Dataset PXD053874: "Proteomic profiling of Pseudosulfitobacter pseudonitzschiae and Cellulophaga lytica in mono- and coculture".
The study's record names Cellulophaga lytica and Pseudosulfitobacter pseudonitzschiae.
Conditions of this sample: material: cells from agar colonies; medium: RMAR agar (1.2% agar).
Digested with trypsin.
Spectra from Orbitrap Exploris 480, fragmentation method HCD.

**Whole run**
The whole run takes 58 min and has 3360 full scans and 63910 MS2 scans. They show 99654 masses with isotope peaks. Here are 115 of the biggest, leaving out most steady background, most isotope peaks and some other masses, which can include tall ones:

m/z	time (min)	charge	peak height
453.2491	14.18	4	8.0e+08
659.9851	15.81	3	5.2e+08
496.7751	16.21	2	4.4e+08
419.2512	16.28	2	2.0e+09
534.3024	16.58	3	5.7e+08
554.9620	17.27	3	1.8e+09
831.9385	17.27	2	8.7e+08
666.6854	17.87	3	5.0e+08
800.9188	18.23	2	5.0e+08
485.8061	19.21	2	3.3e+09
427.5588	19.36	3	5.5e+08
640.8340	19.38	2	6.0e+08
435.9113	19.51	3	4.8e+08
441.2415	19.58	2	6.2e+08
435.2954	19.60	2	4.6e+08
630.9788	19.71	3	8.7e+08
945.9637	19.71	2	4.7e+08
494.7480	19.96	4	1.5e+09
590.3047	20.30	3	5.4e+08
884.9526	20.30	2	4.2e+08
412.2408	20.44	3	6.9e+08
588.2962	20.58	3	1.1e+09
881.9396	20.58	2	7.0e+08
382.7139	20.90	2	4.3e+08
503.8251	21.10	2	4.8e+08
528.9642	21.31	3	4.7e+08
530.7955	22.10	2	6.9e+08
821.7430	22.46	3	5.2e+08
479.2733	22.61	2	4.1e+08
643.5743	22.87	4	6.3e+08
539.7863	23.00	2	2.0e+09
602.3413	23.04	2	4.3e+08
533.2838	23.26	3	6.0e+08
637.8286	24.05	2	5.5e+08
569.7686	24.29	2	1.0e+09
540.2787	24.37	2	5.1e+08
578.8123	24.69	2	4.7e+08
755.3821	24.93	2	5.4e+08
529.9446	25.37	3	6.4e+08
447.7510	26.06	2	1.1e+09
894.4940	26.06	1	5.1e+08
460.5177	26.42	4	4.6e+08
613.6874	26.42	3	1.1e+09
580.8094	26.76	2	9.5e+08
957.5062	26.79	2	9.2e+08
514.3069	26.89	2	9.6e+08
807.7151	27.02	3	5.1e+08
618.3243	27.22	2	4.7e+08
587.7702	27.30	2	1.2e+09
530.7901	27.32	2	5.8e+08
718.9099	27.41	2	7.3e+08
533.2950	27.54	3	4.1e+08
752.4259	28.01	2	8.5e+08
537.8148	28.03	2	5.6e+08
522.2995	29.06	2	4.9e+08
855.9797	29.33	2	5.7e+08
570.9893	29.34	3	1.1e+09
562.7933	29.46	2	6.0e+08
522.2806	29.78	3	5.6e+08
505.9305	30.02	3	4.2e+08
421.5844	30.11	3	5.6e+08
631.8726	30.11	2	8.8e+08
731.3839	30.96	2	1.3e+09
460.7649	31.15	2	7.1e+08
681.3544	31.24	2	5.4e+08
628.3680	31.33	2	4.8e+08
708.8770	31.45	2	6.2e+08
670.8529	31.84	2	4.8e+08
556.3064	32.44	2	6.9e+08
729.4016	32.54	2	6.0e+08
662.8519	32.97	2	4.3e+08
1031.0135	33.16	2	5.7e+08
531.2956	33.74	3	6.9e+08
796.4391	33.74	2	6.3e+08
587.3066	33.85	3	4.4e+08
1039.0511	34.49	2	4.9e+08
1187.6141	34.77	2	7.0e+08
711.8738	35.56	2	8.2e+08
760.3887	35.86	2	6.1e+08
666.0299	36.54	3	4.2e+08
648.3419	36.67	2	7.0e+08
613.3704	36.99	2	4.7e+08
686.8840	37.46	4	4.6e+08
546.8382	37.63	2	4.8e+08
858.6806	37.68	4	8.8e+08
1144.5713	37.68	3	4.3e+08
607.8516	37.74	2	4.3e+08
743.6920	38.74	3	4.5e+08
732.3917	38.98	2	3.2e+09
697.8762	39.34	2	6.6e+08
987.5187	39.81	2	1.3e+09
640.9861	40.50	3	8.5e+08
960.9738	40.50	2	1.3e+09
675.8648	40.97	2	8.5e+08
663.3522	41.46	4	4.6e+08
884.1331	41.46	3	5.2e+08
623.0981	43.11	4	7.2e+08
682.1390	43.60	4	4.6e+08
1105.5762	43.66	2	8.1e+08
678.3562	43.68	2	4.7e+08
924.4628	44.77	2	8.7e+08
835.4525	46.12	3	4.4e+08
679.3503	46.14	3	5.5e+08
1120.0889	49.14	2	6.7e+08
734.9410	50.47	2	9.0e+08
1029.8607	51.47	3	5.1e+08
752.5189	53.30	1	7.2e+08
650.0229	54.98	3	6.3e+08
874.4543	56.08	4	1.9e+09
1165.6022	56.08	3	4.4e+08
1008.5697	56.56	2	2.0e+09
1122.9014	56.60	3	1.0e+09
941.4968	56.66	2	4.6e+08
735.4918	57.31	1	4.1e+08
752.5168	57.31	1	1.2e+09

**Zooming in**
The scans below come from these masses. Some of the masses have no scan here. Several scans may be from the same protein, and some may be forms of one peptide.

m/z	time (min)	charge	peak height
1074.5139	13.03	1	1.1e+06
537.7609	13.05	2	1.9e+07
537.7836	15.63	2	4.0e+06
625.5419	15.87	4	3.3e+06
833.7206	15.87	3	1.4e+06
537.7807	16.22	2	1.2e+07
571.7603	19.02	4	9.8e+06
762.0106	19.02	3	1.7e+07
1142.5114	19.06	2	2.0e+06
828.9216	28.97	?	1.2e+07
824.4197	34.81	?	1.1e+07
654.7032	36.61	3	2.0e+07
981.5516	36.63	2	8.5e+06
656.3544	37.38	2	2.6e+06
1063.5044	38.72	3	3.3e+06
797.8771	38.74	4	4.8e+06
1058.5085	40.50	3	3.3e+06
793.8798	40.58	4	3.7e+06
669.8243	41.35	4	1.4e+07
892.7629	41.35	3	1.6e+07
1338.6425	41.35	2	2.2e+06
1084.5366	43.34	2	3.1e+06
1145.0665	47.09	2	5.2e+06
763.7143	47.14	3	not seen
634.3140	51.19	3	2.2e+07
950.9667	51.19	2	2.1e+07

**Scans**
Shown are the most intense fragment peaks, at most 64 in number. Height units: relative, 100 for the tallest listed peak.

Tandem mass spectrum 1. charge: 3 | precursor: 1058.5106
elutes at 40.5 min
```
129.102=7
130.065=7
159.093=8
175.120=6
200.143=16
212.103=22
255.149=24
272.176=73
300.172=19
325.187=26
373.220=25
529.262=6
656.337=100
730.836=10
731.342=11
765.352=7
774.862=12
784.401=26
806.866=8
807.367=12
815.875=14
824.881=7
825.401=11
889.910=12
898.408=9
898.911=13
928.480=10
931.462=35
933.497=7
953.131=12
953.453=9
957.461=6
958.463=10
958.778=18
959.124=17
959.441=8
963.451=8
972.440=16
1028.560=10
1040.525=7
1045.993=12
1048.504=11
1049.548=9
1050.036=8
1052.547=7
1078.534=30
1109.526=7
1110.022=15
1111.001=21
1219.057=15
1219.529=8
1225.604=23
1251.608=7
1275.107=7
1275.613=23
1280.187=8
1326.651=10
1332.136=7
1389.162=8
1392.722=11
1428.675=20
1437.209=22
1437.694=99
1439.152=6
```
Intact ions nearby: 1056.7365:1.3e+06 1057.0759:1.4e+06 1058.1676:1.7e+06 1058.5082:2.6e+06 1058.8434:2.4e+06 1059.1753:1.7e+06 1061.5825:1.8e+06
Peaks accounted for:
175.12  y1 +R
373.22  y3 +PT
656.34  y6 +PGE
784.40  y7 +Q
931.46  y8 +F
1078.53  y9 +F
1225.60  y10 +F
1326.65  y11 +T
300.17  b2 +WL
272.18  a2
325.19  int LPN
159.09  W immonium
Best candidate: WLPNILTDHHEMGTNSTFFFQPGEPTR picked at isotope +1
Estimated probability: 0.80
Close rivals: WLPNILTDHHEMGTN[Deamidated]STFFFQPGEPTR (0.10)
The extra dalton could be deamidation or an isotope peak.

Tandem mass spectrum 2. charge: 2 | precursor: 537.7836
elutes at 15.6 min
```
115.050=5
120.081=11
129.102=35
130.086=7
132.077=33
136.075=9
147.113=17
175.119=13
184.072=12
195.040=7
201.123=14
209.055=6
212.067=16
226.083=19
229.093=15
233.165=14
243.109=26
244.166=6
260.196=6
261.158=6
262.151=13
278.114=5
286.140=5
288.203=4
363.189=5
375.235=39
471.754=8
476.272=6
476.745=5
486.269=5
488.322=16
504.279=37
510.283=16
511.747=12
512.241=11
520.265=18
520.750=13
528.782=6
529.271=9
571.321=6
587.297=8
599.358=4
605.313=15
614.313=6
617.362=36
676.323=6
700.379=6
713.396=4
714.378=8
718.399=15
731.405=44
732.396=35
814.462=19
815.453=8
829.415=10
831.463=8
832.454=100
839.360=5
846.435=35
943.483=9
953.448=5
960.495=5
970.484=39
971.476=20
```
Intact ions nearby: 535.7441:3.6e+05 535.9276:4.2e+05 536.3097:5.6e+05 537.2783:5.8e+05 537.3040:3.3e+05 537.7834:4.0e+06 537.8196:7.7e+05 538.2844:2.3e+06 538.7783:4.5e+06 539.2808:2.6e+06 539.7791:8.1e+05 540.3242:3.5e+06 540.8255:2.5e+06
Peaks accounted for:
175.12  y1 +R
288.20  y2 +I
375.24  y3 +S
504.28  y4 +E
617.36  y5 +I
731.41  y6 +N
832.45  y7 +T
243.11  b2 +NQ
486.27  y4-18
713.40  y6-18
714.38  y6-17
943.48  y8-17
471.75  y8-18^2
226.08  b2-17
529.27  precursor-17^2
Best candidate: NQTNIESIR
Estimated probability: 0.99
Close rivals: none

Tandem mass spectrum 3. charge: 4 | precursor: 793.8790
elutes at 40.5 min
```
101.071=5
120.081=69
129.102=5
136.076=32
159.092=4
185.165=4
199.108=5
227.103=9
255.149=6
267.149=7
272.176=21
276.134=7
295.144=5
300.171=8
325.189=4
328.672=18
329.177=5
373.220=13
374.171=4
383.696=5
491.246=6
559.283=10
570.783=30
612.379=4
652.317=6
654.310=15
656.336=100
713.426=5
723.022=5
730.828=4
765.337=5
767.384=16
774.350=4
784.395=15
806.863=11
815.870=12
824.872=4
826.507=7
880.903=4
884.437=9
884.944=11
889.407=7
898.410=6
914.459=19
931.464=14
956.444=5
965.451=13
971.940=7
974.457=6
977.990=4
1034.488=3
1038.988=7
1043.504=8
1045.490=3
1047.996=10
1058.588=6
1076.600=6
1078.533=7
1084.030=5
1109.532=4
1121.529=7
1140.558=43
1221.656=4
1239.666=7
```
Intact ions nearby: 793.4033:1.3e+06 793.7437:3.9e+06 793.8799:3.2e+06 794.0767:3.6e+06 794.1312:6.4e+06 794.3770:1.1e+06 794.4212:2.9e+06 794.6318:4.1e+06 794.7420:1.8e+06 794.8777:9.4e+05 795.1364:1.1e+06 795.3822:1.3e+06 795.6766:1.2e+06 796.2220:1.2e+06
Peaks accounted for:
373.22  y3 +PTR
559.28  y5 +GE
656.34  y6 +P
328.67  y6^2
784.40  y7 +Q
931.46  y8 +F
1078.53  y9 +F
300.17  b2 +WL
974.46  b17^2
1048.00  b18^2 +F
1121.53  b19^2 +F
383.70  y7-18^2
965.45  b17-18^2
1038.99  b18-18^2
272.18  a2
199.11  int PT
227.10  int EP
267.15  int FF-28
276.13  int FQ
295.14  int FF
325.19  int LPN
101.07  Q immonium
120.08  F immonium
159.09  W immonium
Best candidate: WLPNILTDHHEMGTNSTFFFQPGEPTR
Estimated probability: 0.90
Close rivals: none
Another precursor seems to contribute: AKELGLTIYSYPEFLYEQSK, charge 3, m/z 793.74; its peaks: y4 491.25, y5 654.31, b8 826.51, y7 914.46, y8 1043.50, b10 1076.60, y9 1140.56, b11 1239.67

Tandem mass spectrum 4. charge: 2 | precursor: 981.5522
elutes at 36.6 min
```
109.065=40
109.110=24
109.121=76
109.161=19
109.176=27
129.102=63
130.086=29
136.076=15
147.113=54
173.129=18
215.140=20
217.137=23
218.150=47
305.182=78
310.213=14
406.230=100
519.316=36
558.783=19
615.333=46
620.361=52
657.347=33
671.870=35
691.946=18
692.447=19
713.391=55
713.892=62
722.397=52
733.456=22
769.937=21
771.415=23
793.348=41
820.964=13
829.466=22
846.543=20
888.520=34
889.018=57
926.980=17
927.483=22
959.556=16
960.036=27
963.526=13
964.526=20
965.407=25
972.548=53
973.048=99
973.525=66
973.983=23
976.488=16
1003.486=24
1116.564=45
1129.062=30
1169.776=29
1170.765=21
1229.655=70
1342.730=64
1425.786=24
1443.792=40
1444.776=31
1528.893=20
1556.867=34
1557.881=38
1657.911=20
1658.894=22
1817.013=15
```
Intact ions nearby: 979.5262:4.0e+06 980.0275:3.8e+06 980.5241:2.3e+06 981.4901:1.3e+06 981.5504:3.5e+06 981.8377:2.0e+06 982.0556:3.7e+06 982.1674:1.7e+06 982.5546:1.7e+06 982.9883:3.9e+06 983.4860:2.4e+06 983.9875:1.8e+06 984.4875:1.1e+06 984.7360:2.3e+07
Peaks accounted for:
147.11  y1 +K
218.15  y2 +A
305.18  y3 +S
406.23  y4 +T
519.32  y5 +I
620.36  y6 +T
733.46  y7 +L
846.54  y8 +L
691.95  y13^2
888.52  y16^2 +TYE
793.35  b7
1003.49  b9 +PI
1116.56  b10 +L
558.78  b10^2
1229.66  b11 +L
615.33  b11^2
1342.73  b12 +L
671.87  b12^2
1443.79  b13 +T
722.40  b13^2
1556.87  b14 +I
1657.91  b15 +T
829.47  b15^2
129.10  y1-18
130.09  y1-17
1425.79  b13-18
713.39  b13-18^2
713.89  b13-17^2
769.94  b14-18^2
820.96  b15-17^2
972.55  precursor-18^2
973.05  precursor-17^2
215.14  int LT
136.08  Y immonium
692.45  y13^2 13C
889.02  y16^2 13C
1557.88  b14 13C
Best candidate: GETYEGRPILLLTITSAK
Estimated probability: 0.99
Close rivals: none

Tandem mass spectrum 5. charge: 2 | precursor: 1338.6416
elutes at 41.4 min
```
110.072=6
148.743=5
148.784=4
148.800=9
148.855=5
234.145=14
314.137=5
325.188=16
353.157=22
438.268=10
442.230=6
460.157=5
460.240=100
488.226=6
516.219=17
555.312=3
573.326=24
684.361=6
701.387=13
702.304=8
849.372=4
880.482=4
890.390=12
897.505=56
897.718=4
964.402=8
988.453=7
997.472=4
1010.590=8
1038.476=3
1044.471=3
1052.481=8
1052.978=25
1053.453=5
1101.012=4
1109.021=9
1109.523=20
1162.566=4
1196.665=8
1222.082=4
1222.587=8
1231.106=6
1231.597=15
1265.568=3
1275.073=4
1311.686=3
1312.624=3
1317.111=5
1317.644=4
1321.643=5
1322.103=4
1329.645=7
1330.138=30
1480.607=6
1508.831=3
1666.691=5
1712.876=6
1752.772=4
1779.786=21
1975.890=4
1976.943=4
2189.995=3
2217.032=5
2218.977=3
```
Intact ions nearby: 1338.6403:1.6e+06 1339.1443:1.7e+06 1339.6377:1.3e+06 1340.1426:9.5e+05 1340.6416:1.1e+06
Peaks accounted for:
234.15  y2 +SK
460.24  y4 +PE
573.33  y5 +L
701.39  y6 +Q
897.51  y8 +PV
1010.59  y9 +L
1196.67  y10 +W
1311.69  y11 +D
1712.88  y14 +MNR
1162.57  y18^2
1231.11  y19^2 +H
353.16  b3 +TNH
516.22  b4 +Y
702.30  b5 +W
849.37  b6 +F
964.40  b7 +D
1480.61  b11
1666.69  b12 +W
1779.79  b13 +L
890.39  b13^2
1975.89  b15 +PV
988.45  b15^2
1052.48  b16^2 +Q
2217.03  b17 +L
1109.02  b17^2
1222.08  b19^2 +PE
1265.57  b20^2 +S
442.23  y4-18
555.31  y5-18
684.36  y6-17
880.48  y8-17
1222.59  y19-17^2
488.23  a4
1329.65  precursor-18^2
1330.14  precursor-17^2
314.14  int PES
325.19  int PVQ
110.07  H immonium
1109.52  b17^2 13C
1231.60  y19^2 13C
Best candidate: TNHYWFDMNRDWLPVQLPESK
Estimated probability: 0.99
Close rivals: none

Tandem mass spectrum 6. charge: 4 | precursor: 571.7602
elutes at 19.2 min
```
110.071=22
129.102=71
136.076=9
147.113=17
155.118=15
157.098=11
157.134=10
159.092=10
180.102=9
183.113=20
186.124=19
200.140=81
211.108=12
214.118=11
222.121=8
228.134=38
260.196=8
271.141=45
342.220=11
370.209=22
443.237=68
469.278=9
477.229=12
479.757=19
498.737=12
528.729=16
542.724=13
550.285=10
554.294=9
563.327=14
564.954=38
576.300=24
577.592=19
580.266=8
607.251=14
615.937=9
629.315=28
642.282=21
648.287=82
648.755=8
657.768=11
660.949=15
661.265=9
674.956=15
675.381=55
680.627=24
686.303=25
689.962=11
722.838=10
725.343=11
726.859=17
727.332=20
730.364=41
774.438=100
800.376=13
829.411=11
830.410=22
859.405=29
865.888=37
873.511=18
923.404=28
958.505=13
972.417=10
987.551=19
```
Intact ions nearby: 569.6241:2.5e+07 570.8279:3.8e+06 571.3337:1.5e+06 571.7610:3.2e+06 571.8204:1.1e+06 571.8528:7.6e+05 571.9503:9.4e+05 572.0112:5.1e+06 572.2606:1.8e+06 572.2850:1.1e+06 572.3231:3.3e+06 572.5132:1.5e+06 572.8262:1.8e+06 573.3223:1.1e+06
Peaks accounted for:
443.24  y4
222.12  y4^2
629.32  y5 +W
730.36  y6 +T
859.41  y7 +E
580.27  y9^2 +YH
722.84  y11^2 +RE
865.89  y14^2 +GND
577.59  y14^3
923.40  y15^2 +D
615.94  y15^3
648.29  y16^3 +P
686.30  y17^3 +N
228.13  b2 +NL
211.11  b2-17
200.14  a2
110.07  H immonium
136.08  Y immonium
159.09  W immonium
Best candidate: NLNPDGNDREYHETWPNGR
Estimated probability: 0.99
Close rivals: none
Another precursor seems to contribute: GVNVVVVNDTK, charge 2, m/z 572.32; its peaks: y1 147.11, b2 157.10, b3 271.14, b4 370.21, b5 469.28, y4 477.23, y5 576.30, y7 774.44, y8 873.51, y9 987.55

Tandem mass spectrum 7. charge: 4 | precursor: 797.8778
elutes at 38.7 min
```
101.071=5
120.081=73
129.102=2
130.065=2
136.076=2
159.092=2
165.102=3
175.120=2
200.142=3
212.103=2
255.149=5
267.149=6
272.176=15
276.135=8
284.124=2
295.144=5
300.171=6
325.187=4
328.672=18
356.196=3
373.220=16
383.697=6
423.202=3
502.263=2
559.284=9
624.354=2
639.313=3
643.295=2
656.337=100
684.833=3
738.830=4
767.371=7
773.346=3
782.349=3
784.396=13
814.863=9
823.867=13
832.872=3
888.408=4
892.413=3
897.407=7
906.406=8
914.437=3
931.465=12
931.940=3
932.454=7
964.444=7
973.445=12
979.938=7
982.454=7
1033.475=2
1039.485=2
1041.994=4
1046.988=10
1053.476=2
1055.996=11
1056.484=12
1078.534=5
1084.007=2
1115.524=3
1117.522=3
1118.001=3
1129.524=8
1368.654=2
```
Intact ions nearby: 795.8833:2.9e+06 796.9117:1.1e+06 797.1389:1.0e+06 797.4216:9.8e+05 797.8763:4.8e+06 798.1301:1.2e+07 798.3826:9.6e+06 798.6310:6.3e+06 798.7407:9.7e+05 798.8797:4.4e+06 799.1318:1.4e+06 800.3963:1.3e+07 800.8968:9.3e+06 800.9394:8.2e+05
Compared with scan 3, this peptide measures about 16.00 Da heavier. Shared peaks include scan 3's b2, y3, y5, y6, y6^2, y7, y8 and y9. Moved by the same mass, divided by the ion's charge: that scan's b17^2 to 982.45, b18^2 to 1056.00, b19^2 to 1129.52.
Peaks accounted for:
175.12  y1 +R
373.22  y3 +PT
502.26  y4 +E
559.28  y5 +G
656.34  y6 +P
328.67  y6^2
784.40  y7 +Q
931.47  y8 +F
1078.53  y9 +F
300.17  b2 +WL
624.35  b5 +PNI
888.41  b15^2
982.45  b17^2 +ST
1056.00  b18^2 +F
1129.52  b19^2 +F
356.20  y3-17
639.31  y6-17
767.37  y7-17
383.70  y7-18^2
914.44  y8-17
973.45  b17-18^2
1046.99  b18-18^2
272.18  a2
212.10  int PN
267.15  int FF-28
276.14  int FQ
284.12  int PGE
295.14  int FF
325.19  int LPN
423.20  int FFQ
101.07  Q immonium
120.08  F immonium
159.09  W immonium
Best candidate: WLPNILTDHHEM[Oxidation]GTNSTFFFQPGEPTR
Estimated probability: 0.98
Close rivals: none

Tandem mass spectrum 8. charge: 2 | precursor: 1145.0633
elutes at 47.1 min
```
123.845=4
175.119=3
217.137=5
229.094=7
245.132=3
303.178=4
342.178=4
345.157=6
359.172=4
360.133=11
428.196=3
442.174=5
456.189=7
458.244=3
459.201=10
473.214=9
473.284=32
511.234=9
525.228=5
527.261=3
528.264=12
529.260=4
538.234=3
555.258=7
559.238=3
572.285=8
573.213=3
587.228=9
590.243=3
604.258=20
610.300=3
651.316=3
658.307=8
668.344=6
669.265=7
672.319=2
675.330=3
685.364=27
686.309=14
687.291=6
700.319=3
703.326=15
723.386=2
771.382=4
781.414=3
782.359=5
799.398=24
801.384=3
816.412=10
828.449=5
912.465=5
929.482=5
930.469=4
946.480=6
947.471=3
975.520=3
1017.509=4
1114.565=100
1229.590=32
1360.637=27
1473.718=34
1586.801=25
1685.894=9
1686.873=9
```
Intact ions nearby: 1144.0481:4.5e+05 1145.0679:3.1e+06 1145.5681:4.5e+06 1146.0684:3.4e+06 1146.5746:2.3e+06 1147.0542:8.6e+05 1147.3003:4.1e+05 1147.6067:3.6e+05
Peaks accounted for:
175.12  y1 +R
303.18  y2 +Q
473.28  y4 +GI
685.36  y6 +PD
946.48  y8 +FN
1017.51  y9 +A
1114.57  y10 +P
1229.59  y11 +D
1360.64  y12 +M
1473.72  y13 +L
1586.80  y14 +I
245.13  b2 +ML
359.17  b3 +N
473.21  b4 +N
604.26  b5 +M
703.33  b6 +V
816.41  b7 +I
668.34  y6-17
456.19  b4-17
587.23  b5-17
912.47  b8-17
217.14  a2
675.33  a6
229.09  int NN
342.18  int LNN
345.16  int NMV
360.13  int NNM
458.24  int NMVI
459.20  int NNMV
527.26  int PAFNP
Best candidate: MLNNMVILMDPAFNPDGIQR
Estimated probability: 0.99
Close rivals: none

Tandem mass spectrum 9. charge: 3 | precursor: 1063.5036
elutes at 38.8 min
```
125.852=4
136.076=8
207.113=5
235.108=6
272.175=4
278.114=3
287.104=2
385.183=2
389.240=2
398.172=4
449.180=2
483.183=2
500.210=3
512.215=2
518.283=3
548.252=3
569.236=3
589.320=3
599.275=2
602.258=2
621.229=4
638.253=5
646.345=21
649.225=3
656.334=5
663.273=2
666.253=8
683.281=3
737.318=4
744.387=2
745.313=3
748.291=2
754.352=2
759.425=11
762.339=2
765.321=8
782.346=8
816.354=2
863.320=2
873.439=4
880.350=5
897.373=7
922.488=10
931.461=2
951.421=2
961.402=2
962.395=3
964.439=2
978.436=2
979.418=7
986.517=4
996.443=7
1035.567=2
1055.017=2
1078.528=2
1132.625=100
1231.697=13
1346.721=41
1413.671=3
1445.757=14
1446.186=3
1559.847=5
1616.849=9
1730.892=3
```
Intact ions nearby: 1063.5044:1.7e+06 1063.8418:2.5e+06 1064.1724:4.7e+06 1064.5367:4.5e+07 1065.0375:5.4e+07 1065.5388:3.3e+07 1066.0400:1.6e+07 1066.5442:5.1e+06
The same neutral mass as scan 7, at another charge and at about the same time. The peaks in common include scan 7's y6, y8 and y9.
Peaks accounted for:
656.33  y6
931.46  y8 +FQ
1078.53  y9 +F
1413.67  y12 +STF
272.18  a2
Best candidate: WLPNILTDHHEM[Oxidation]GTNSTFFFQPGEPTR
Estimated probability: 0.60
Close rivals: none

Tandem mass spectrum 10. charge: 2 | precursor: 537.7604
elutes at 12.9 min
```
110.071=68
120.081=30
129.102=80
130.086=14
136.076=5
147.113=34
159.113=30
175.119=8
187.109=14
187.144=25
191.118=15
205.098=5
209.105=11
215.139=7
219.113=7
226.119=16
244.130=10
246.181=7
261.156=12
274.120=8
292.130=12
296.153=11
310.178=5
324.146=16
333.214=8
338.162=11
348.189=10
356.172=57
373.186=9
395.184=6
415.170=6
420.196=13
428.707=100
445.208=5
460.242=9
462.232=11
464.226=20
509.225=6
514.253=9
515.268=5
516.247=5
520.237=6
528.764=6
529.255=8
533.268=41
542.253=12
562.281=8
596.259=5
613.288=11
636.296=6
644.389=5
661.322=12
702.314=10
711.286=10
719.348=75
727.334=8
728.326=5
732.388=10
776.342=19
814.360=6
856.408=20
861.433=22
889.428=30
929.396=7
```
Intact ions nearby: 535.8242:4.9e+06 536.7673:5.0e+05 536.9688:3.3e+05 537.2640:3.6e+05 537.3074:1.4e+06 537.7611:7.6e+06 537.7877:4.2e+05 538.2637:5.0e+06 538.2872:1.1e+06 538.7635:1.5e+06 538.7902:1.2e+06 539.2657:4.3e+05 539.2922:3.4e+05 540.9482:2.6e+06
Peaks accounted for:
147.11  y1 +K
261.16  y2 +N
348.19  y3 +S
462.23  y4 +N
533.27  y5 +A
719.35  y6 +W
856.41  y7 +H
428.71  y7^2
464.23  y8^2 +A
219.11  b2 +FA
356.17  b3 +H
542.25  b4 +W
613.29  b5 +A
727.33  b6 +N
814.36  b7 +S
129.10  y1-18
130.09  y1-17
244.13  y2-17
445.21  y4-17
516.25  y5-17
702.31  y6-17
420.20  y7-17^2
338.16  b3-18
191.12  a2
514.25  a4
209.11  int AH
296.15  int HW-28
324.15  int HW
395.18  int AHW
509.23  int HWAN
110.07  H immonium
120.08  F immonium
Best candidate: FAHWANSNK
Estimated probability: 0.99
Close rivals: none

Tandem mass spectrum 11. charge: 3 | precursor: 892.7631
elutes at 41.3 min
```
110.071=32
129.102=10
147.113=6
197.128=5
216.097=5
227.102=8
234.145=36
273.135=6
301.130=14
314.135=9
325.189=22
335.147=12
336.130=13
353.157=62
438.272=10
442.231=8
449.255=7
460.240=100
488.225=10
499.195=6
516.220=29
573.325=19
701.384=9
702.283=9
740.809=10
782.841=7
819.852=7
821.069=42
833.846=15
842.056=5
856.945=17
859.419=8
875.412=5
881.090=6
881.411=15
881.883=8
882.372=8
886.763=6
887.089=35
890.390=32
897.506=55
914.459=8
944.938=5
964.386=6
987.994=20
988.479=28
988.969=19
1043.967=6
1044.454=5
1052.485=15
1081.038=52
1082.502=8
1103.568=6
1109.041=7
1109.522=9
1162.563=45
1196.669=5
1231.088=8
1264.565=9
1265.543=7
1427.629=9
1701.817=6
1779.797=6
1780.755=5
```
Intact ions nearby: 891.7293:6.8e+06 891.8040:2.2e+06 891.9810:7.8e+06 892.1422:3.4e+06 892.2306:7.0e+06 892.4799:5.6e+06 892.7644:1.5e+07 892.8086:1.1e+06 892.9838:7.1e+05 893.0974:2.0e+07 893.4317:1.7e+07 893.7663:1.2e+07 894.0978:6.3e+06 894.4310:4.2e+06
Same neutral mass as scan 5, at another charge and at about the same time. Shared peaks include that scan's y2, y4, y5, y6, y8, y10, y18^2 and y19^2.
Peaks accounted for:
147.11  y1 +K
234.15  y2 +S
460.24  y4 +PE
573.33  y5 +L
701.38  y6 +Q
897.51  y8 +PV
449.26  y8^2
1196.67  y10 +WL
856.95  y14^2
914.46  y15^2 +D
987.99  y16^2 +F
1081.04  y17^2 +W
1162.56  y18^2 +Y
1231.09  y19^2 +H
821.07  y19^3
216.10  b2 +TN
353.16  b3 +H
516.22  b4 +Y
740.81  b11^2
833.85  b12^2 +W
890.39  b13^2 +L
1052.49  b16^2 +PVQ
129.10  y1-18
442.23  y4-18
335.15  b3-18
336.13  b3-17
499.20  b4-17
881.88  b13-17^2
1043.97  b16-17^2
488.23  a4
886.76  precursor-18^3
887.09  precursor-17^3
197.13  int PV
227.10  int PE
273.14  int HY-28
301.13  int HY
314.14  int PES
325.19  int PVQ
438.27  int LPVQ
110.07  H immonium
Best candidate: TNHYWFDMNRDWLPVQLPESK
Estimated probability: 0.99
Close rivals: none

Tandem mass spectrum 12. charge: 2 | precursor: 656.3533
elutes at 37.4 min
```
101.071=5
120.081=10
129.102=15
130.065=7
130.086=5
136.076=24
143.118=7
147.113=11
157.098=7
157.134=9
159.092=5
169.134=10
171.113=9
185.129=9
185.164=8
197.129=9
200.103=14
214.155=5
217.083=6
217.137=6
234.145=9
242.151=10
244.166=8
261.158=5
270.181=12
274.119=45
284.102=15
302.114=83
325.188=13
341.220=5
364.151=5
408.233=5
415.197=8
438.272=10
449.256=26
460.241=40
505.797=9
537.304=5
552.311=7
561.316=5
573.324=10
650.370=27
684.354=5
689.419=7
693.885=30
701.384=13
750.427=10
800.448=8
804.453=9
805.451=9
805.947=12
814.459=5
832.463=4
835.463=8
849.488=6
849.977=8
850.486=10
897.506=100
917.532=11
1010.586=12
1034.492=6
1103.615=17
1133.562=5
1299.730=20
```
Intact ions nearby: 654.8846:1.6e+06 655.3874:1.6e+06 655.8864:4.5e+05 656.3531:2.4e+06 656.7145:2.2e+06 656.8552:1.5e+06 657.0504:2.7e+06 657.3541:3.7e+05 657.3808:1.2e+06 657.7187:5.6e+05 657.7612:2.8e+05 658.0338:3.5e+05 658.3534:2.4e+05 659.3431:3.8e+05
Relative to scan 11, this peptide measures about 1364.58 Da lighter. Recurring here: scan 11's y1, y2, y4, y5, y6, y8 and y8^2.
Peaks accounted for:
147.11  y1 +K
234.15  y2 +S
460.24  y4 +PE
573.32  y5 +L
701.38  y6 +Q
800.45  y7 +V
897.51  y8 +P
449.26  y8^2
1010.59  y9 +L
505.80  y9^2
302.11  b2 +DW
415.20  b3 +L
129.10  y1-18
130.09  y1-17
684.35  y6-17
284.10  b2-18
274.12  a2
169.13  int PV-28
197.13  int PV
214.16  int QL-28
217.08  int ES
242.15  int QL
325.19  int PVQ
438.27  int LPVQ
101.07  Q immonium
159.09  W immonium
Best candidate: DWLPVQLPESK
Estimated probability: 0.99
Close rivals: none
Another precursor seems to contribute: VGLAQISPVWLDKEATLK, charge 3, m/z 656.71; its peaks: b2 157.10, b3 270.18, b4 341.22, y6 689.42, y8 917.53, y9 1103.62, y11 1299.73

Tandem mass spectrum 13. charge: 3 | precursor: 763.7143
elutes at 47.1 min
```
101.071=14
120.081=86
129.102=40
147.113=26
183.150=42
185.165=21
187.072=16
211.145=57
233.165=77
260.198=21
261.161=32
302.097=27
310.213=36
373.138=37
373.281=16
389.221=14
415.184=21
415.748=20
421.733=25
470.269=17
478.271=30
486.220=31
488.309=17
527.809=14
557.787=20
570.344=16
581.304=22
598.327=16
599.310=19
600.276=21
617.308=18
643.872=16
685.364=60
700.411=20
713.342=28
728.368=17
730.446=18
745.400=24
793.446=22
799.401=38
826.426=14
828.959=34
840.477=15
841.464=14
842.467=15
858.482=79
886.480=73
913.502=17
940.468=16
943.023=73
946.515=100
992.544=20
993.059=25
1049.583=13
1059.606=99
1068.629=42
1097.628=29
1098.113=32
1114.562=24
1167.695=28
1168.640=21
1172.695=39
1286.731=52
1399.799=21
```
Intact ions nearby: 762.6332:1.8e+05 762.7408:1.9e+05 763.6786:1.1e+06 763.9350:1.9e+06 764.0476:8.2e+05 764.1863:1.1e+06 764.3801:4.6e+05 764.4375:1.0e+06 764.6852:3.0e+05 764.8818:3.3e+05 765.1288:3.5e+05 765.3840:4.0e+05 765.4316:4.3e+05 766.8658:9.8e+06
Peaks accounted for:
685.36  y6
799.40  y7 +N
1114.56  y10 +PAF
557.79  y10^2
728.37  y13-18^2
101.07  Q immonium
120.08  F immonium
Best candidate: MLNNMVILMDPAFNPDGIQR
Estimated probability: 0.60
Close rivals: none
Another precursor seems to contribute: FLQNNKIPLVIDADALNIISENKDLLK, charge 4, m/z 763.68; its peaks: y1 147.11, y2 260.20, b2 261.16, y3 373.28, b3 389.22, y4 488.31, b5 617.31, y6 730.45, b6 745.40, b7 858.48, y8 946.52, y9 1059.61, b10 1167.70, y10 1172.70, y11 1286.73

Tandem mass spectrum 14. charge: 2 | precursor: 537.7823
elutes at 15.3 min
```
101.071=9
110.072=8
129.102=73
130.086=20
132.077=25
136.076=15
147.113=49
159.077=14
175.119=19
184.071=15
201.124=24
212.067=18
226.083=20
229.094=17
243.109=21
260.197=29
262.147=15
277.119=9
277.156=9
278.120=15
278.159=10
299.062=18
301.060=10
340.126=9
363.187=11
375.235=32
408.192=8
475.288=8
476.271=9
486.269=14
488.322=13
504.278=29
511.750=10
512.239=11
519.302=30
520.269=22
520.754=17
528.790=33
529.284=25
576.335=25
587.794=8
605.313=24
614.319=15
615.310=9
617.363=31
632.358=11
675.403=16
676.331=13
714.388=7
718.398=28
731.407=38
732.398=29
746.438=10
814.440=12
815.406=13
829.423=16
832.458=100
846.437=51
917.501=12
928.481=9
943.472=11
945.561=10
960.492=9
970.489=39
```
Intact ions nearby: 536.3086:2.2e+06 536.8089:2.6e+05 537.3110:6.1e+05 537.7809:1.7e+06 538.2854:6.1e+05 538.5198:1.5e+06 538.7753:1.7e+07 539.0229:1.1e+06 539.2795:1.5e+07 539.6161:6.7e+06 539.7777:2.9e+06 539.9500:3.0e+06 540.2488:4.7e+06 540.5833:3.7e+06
The same precursor as scan 2 and at about the same time. The peaks in common include that scan's b2, y1, y3, y4, y5, y6 and y7.
Peaks accounted for:
175.12  y1 +R
375.24  y3 +SI
504.28  y4 +E
617.36  y5 +I
731.41  y6 +N
832.46  y7 +T
243.11  b2 +NQ
486.27  y4-18
814.44  y7-18
226.08  b2-17
101.07  Q immonium
Best candidate: NQTNIESIR
Estimated probability: 0.99
Close rivals: none

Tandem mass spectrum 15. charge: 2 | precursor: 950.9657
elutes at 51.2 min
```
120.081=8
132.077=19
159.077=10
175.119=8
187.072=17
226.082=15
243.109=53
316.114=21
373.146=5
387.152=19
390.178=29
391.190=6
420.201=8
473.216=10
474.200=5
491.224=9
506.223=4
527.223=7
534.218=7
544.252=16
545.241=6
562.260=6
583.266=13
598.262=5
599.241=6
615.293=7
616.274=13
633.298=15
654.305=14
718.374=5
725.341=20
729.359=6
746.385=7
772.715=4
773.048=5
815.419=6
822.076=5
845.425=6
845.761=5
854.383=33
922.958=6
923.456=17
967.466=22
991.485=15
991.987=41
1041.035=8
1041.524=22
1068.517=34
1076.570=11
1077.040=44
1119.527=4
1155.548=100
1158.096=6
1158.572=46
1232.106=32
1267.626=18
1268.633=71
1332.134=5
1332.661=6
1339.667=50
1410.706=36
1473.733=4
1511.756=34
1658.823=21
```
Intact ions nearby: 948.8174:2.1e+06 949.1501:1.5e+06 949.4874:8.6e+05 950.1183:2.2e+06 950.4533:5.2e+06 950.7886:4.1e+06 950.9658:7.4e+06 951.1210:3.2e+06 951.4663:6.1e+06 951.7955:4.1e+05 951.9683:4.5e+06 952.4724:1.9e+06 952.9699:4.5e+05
Peaks accounted for:
175.12  y1 +R
420.20  y3 +NM
583.27  y4 +Y
654.31  y5 +A
725.34  y6 +A
854.38  y7 +E
967.47  y8 +I
1068.52  y9 +T
1155.55  y10 +S
1268.63  y11 +L
1339.67  y12 +A
1410.71  y13 +A
1511.76  y14 +T
1658.82  y15 +F
243.11  b2 +NQ
390.18  b3 +F
491.22  b4 +T
562.26  b5 +A
633.30  b6 +A
746.39  b7 +L
226.08  b2-17
473.22  b4-18
474.20  b4-17
544.25  b5-18
545.24  b5-17
615.29  b6-18
616.27  b6-17
729.36  b7-17
1158.57  b11-18
120.08  F immonium
Best candidate: NQFTAALSTIEAAYNMR
Estimated probability: 0.99
Close rivals: none

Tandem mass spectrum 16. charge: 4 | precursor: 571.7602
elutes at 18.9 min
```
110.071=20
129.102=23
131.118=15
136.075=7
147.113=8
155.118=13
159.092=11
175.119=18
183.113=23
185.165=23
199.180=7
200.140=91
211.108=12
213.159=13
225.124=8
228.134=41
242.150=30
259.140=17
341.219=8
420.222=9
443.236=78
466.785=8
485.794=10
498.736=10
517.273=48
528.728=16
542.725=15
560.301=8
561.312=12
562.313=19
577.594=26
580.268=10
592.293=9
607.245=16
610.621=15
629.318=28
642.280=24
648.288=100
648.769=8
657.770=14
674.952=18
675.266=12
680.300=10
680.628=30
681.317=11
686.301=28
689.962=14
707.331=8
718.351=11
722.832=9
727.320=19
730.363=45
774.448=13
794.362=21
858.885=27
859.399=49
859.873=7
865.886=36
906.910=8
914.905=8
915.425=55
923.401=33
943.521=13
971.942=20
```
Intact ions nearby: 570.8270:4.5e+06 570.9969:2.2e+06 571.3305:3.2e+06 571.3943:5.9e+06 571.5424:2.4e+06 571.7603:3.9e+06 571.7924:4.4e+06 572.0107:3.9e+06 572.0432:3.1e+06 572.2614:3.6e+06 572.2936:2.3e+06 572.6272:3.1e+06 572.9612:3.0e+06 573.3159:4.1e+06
The same precursor as scan 6 and at about the same time. Recurring here: scan 6's y6, y7, y9^2, y14^2, y14^3, y15^2, y16^3 and y17^3.
Peaks accounted for:
175.12  y1 +R
443.24  y4 +PNG
629.32  y5 +W
730.36  y6 +T
859.40  y7 +E
580.27  y9^2 +YH
865.89  y14^2
577.59  y14^3
923.40  y15^2 +D
648.29  y16^3 +P
686.30  y17^3 +N
228.13  b2 +NL
211.11  b2-17
200.14  a2
110.07  H immonium
136.08  Y immonium
159.09  W immonium
Best candidate: NLNPDGNDREYHETWPNGR
Estimated probability: 0.99
Close rivals: none

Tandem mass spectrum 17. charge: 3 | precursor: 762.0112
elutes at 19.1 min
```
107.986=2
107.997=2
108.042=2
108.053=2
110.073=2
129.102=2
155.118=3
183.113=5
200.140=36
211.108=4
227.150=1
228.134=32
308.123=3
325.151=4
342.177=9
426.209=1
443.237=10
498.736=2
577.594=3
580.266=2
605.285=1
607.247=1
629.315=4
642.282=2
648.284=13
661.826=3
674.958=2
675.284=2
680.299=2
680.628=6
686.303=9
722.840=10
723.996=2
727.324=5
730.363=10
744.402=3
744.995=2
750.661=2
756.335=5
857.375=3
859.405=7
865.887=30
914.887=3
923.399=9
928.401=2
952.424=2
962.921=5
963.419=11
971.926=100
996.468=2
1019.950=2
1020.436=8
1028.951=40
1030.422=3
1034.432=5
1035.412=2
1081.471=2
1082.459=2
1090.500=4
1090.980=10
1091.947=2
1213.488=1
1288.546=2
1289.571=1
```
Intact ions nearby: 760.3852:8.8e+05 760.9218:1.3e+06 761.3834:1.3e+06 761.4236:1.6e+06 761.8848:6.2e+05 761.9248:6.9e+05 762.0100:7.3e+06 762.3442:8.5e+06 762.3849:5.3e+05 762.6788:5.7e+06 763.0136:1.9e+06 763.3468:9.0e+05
Same neutral mass as scan 6, at another charge and at about the same time. Shared peaks include that scan's y6, y7, y9^2, y11^2, y14^2, y15^2, y16^3 and y17^3.
Peaks accounted for:
443.24  y4
629.32  y5 +W
730.36  y6 +T
859.41  y7 +E
580.27  y9^2 +YH
722.84  y11^2 +RE
865.89  y14^2 +GND
923.40  y15^2 +D
971.93  y16^2 +P
648.28  y16^3
1028.95  y17^2 +N
686.30  y17^3
724.00  y18^3 +L
228.13  b2 +NL
342.18  b3 +N
1288.55  b11
426.21  y4-17
857.38  y14-17^2
914.89  y15-17^2
962.92  y16-18^2
963.42  y16-17^2
1019.95  y17-18^2
1020.44  y17-17^2
211.11  b2-17
325.15  b3-17
200.14  a2
756.34  precursor-17^3
110.07  H immonium
Best candidate: NLNPDGNDREYHETWPNGR
Estimated probability: 0.99
Close rivals: none

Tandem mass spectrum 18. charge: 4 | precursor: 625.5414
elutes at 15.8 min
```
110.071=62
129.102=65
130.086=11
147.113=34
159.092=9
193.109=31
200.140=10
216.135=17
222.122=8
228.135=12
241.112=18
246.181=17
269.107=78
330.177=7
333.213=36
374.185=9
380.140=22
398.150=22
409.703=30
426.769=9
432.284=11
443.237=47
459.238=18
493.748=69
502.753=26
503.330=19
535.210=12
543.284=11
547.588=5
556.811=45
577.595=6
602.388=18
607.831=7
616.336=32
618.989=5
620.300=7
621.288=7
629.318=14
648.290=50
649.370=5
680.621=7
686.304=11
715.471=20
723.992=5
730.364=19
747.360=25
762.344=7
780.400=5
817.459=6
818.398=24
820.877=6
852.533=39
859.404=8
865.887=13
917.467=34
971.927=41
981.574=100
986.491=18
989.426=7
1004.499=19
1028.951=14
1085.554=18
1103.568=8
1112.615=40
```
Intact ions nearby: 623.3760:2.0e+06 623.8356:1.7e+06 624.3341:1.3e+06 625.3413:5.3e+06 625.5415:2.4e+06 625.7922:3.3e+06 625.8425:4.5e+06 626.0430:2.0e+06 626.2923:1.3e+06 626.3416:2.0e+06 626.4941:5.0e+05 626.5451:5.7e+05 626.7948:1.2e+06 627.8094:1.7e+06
Compared with scan 17, the neutral mass is about 215.12 Da heavier. Recurring here: that scan's y4, y5, y6, y7, y14^2, y16^2, y16^3 and y18^3.
Peaks accounted for:
443.24  y4
222.12  y4^2
629.32  y5 +W
730.36  y6 +T
859.40  y7 +E
865.89  y14^2
577.60  y14^3
971.93  y16^2 +PD
648.29  y16^3
723.99  y18^3 +LN
216.14  b2 +SK
330.18  b3 +N
820.88  b14^2
547.59  b14^3
1028.95  b17^2 +ETW
686.30  b17^3
621.29  precursor-17^4
110.07  H immonium
159.09  W immonium
Best candidate: SKNLNPDGNDREYHETWPNGR
Estimated probability: 0.90
Close rivals: none
Another precursor seems to contribute: HMEHLVAVSVK, charge 2, m/z 625.34; its peaks: y1 147.11, y2 246.18, b2 269.11, y3 333.21, b3 398.15, y4 432.28, b4 535.21, y6 602.39, y7 715.47, b6 747.36, b7 818.40, y8 852.53, b8 917.47, y9 981.57, b9 1004.50, b10 1103.57, y10 1112.62

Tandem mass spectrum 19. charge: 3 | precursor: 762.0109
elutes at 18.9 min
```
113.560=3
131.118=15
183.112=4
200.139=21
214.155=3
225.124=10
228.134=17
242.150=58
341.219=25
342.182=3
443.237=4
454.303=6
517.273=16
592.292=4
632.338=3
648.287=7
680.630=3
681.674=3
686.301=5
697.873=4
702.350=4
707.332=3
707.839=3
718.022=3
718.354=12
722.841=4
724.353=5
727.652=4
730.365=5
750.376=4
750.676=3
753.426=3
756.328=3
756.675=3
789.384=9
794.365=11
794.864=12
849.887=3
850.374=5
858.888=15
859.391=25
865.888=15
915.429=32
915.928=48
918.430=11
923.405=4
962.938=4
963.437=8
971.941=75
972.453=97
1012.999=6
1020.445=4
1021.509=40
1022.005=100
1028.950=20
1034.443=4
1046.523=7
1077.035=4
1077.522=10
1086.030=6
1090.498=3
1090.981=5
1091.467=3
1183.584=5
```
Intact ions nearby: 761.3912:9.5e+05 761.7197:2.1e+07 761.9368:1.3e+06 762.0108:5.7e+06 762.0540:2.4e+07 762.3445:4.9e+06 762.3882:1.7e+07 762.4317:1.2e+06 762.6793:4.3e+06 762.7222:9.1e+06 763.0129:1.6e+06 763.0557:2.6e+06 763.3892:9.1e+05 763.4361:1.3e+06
Same neutral mass as scan 6, at another charge and at about the same time. Shared peaks include that scan's b2, y4, y6, y11^2, y14^2, y15^2, y16^3 and y17^3.
Peaks accounted for:
443.24  y4
730.37  y6 +TW
722.84  y11^2
865.89  y14^2 +GND
923.41  y15^2 +D
648.29  y16^3 +P
1028.95  y17^2 +N
686.30  y17^3
228.13  b2 +NL
342.18  b3 +N
1020.45  y17-17^2
200.14  a2
756.33  precursor-17^3
Best candidate: NLNPDGNDREYHETWPNGR
Estimated probability: 0.90
Close rivals: none

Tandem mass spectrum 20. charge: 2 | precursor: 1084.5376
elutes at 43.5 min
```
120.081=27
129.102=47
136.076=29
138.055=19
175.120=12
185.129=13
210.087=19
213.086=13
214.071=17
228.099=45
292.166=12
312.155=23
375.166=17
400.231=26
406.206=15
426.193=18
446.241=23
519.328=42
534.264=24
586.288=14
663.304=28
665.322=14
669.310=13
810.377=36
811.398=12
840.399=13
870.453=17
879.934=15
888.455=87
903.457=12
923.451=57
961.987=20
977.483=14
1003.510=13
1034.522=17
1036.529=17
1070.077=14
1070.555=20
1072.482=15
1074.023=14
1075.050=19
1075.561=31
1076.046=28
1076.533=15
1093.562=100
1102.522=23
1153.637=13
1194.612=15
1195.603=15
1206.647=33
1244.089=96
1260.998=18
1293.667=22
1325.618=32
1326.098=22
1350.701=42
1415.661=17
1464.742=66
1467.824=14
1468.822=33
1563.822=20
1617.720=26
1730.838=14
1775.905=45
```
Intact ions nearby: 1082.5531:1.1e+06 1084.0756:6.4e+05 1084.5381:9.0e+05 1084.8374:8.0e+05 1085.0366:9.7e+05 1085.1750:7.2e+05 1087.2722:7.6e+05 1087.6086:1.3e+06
Peaks accounted for:
175.12  y1 +R
406.21  y4 +GSS
534.26  y5 +Q
663.30  y6 +E
810.38  y7 +F
923.45  y8 +L
1036.53  y9 +I
1093.56  y10 +G
1206.65  y11 +I
1293.67  y12 +S
1350.70  y13 +G
1464.74  y14 +N
1563.82  y15 +V
1775.91  y17 +PD
888.46  y17^2
961.99  y18^2 +F
1075.56  y10-18
1076.53  y10-17
879.93  y17-17^2
1003.51  y19-18^2
228.10  b3-18
375.17  b4-18
213.09  int PD
312.16  int PDV
120.08  F immonium
Best candidate: GSTFPDVNGSIGILFEQGSSR
Estimated probability: 0.99
Close rivals: none

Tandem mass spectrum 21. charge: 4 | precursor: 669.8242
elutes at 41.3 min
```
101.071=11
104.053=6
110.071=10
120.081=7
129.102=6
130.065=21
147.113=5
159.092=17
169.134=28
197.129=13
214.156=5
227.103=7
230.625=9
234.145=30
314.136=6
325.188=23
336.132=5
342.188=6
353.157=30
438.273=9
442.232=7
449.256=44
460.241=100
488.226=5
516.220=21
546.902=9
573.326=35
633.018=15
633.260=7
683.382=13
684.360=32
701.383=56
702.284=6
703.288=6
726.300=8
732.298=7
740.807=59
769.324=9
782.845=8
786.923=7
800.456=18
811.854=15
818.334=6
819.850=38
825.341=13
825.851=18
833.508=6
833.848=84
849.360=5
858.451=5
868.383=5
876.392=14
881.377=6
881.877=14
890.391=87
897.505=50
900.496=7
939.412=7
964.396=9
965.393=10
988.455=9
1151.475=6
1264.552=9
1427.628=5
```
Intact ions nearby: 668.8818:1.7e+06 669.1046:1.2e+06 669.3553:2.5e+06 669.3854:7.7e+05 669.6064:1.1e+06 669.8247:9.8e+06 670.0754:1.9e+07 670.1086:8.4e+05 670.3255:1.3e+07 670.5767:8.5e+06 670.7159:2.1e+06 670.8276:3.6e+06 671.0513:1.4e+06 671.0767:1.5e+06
The same neutral mass as scan 11, at another charge and at about the same time. Shared peaks include scan 11's b13^2, y1, y2, y4, y5, y6, y8 and y8^2.
Peaks accounted for:
147.11  y1 +K
234.15  y2 +S
460.24  y4 +PE
230.63  y4^2
573.33  y5 +L
701.38  y6 +Q
800.46  y7 +V
897.51  y8 +P
449.26  y8^2
353.16  b3 +TNH
516.22  b4 +Y
964.40  b7 +WFD
740.81  b11^2
833.85  b12^2 +W
890.39  b13^2 +L
988.46  b15^2 +PV
129.10  y1-18
442.23  y4-18
684.36  y6-17
342.19  y6-18^2
336.13  b3-17
732.30  b11-17^2
825.34  b12-17^2
881.38  b13-18^2
881.88  b13-17^2
488.23  a4
169.13  int PV-28
197.13  int PV
227.10  int PE
314.14  int PES
325.19  int PVQ
438.27  int LPVQ
101.07  Q immonium
104.05  M immonium
110.07  H immonium
120.08  F immonium
159.09  W immonium
965.39  b7 13C
Best candidate: TNHYWFDMNRDWLPVQLPESK
Estimated probability: 0.99
Close rivals: none

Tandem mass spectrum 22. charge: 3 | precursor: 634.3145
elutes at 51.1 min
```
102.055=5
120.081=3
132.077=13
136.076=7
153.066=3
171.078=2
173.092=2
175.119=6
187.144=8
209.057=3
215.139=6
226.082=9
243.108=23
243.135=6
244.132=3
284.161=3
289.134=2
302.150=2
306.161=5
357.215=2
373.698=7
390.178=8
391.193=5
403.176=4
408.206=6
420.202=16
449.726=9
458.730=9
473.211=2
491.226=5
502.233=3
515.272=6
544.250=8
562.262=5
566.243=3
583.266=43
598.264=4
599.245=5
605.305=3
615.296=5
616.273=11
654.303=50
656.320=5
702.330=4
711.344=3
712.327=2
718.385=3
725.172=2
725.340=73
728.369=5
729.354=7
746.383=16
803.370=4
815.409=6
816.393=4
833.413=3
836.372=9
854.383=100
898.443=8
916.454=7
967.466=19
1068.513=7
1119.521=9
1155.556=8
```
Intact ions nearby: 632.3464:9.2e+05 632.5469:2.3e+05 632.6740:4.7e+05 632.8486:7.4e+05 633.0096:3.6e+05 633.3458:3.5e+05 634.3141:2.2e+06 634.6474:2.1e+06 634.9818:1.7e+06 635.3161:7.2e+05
The same neutral mass as scan 15, in a different charge state and at about the same time. Shared peaks include that scan's y3, y4, y5, y6, y7, y8, y9 and y10.
Peaks accounted for:
175.12  y1 +R
306.16  y2 +M
420.20  y3 +N
583.27  y4 +Y
654.30  y5 +A
725.34  y6 +A
854.38  y7 +E
967.47  y8 +I
1068.51  y9 +T
1155.56  y10 +S
243.11  b2 +NQ
390.18  b3 +F
491.23  b4 +T
562.26  b5 +A
746.38  b7 +AL
833.41  b8 +S
289.13  y2-17
403.18  y3-17
566.24  y4-17
836.37  y7-18
226.08  b2-17
473.21  b4-18
544.25  b5-18
616.27  b6-17
728.37  b7-18
729.35  b7-17
815.41  b8-18
816.39  b8-17
916.45  b9-18
718.39  a7
173.09  int TA
187.14  int TI-28
215.14  int TI
243.14  int IE
357.22  int TAAL
102.06  E immonium
120.08  F immonium
136.08  Y immonium
Best candidate: NQFTAALSTIEAAYNMR
Estimated probability: 0.99
Close rivals: none

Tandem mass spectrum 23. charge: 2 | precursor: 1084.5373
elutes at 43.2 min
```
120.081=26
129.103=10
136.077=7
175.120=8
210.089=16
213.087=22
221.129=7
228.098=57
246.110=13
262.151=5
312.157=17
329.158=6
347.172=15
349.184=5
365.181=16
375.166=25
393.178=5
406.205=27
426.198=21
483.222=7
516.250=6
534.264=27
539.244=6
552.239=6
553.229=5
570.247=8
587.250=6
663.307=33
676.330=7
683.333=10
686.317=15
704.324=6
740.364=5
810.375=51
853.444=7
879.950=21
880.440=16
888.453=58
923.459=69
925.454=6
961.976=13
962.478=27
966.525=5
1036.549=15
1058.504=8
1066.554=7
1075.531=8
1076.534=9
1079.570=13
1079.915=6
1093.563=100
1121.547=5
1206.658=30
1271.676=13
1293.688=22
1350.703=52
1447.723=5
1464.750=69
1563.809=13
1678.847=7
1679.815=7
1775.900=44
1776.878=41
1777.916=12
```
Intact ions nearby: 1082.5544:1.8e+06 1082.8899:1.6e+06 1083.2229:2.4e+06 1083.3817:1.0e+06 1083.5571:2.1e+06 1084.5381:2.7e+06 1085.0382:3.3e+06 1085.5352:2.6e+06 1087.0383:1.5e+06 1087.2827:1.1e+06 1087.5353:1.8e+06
The same precursor as scan 20 and at about the same time. Recurring here: that scan's y11, y12, y13, y14, y15, y17, y17^2 and y18^2.
Peaks accounted for:
175.12  y1 +R
262.15  y2 +S
349.18  y3 +S
406.21  y4 +G
534.26  y5 +Q
663.31  y6 +E
810.38  y7 +F
923.46  y8 +L
1036.55  y9 +I
1093.56  y10 +G
1206.66  y11 +I
1293.69  y12 +S
1350.70  y13 +G
1464.75  y14 +N
1563.81  y15 +V
1678.85  y16 +D
1775.90  y17 +P
888.45  y17^2
961.98  y18^2 +F
246.11  b3 +GST
393.18  b4 +F
704.32  b7 +PDV
516.25  y5-18
1076.53  y10-17
1447.72  y14-17
879.95  y17-17^2
228.10  b3-18
375.17  b4-18
587.25  b6-18
686.32  b7-18
365.18  a4
676.33  a7
1075.53  precursor-18^2
213.09  int PD
312.16  int PDV
426.20  int PDVN
483.22  int PDVNG
120.08  F immonium
962.48  y18^2 13C
Best candidate: GSTFPDVNGSIGILFEQGSSR
Estimated probability: 0.99
Close rivals: none

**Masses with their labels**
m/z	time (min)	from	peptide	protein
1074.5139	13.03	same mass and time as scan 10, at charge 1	FAHWANSNK	Peptidase M14 carboxypeptidase A (F0RG07)
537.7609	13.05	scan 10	FAHWANSNK	Peptidase M14 carboxypeptidase A (F0RG07)
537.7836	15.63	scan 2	NQTNIESIR	Peptidase M14 carboxypeptidase A (F0RG07)
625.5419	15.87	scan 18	SKNLNPDGNDREYHETWPNGR	Peptidase M14 carboxypeptidase A (F0RG07)
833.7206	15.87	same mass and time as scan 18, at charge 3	SKNLNPDGNDREYHETWPNGR	Peptidase M14 carboxypeptidase A (F0RG07)
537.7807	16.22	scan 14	NQTNIESIR	Peptidase M14 carboxypeptidase A (F0RG07)
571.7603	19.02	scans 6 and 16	NLNPDGNDREYHETWPNGR	Peptidase M14 carboxypeptidase A (F0RG07)
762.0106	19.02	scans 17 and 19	NLNPDGNDREYHETWPNGR	Peptidase M14 carboxypeptidase A (F0RG07)
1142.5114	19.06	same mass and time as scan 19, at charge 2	NLNPDGNDREYHETWPNGR	Peptidase M14 carboxypeptidase A (F0RG07)
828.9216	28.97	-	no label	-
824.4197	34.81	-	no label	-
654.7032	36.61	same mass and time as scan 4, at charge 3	GETYEGRPILLLTITSAK	Peptidase M14 carboxypeptidase A (F0RG07)
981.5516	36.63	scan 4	GETYEGRPILLLTITSAK	Peptidase M14 carboxypeptidase A (F0RG07)
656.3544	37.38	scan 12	DWLPVQLPESK	Peptidase M14 carboxypeptidase A (F0RG07)
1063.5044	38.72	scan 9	WLPNILTDHHEM[Oxidation]GTNSTFFFQPGEPTR (uncertain)	Peptidase M14 carboxypeptidase A (F0RG07), if the peptide is right
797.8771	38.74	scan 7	WLPNILTDHHEM[Oxidation]GTNSTFFFQPGEPTR	Peptidase M14 carboxypeptidase A (F0RG07)
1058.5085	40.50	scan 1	WLPNILTDHHEMGTNSTFFFQPGEPTR picked at isotope +1 (uncertain)	Peptidase M14 carboxypeptidase A (F0RG07)
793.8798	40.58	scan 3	WLPNILTDHHEMGTNSTFFFQPGEPTR	Peptidase M14 carboxypeptidase A (F0RG07)
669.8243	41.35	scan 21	TNHYWFDMNRDWLPVQLPESK	Peptidase M14 carboxypeptidase A (F0RG07)
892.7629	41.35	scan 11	TNHYWFDMNRDWLPVQLPESK	Peptidase M14 carboxypeptidase A (F0RG07)
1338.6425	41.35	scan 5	TNHYWFDMNRDWLPVQLPESK	Peptidase M14 carboxypeptidase A (F0RG07)
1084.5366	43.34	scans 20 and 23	GSTFPDVNGSIGILFEQGSSR	Peptidase M14 carboxypeptidase A (F0RG07)
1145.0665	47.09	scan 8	MLNNMVILMDPAFNPDGIQR	Peptidase M14 carboxypeptidase A (F0RG07)
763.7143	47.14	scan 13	MLNNMVILMDPAFNPDGIQR (uncertain)	Peptidase M14 carboxypeptidase A (F0RG07), if the peptide is right
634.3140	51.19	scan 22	NQFTAALSTIEAAYNMR	Peptidase M14 carboxypeptidase A (F0RG07)
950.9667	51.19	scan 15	NQFTAALSTIEAAYNMR	Peptidase M14 carboxypeptidase A (F0RG07)

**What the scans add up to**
- Scans 1, 2, 3, 4, 5, 6, 7, 8, 10, 11, 12, 14, 15, 16, 17, 18, 19, 20, 21, 22 and 23: 11 peptides of Peptidase M14 carboxypeptidase A (Celly_0132, F0RG07). These scans cover residues 79-105, 160-230, 239-265, 310-330 and 349-365 of its 838 residues. Scans 9 and 13 may belong here too.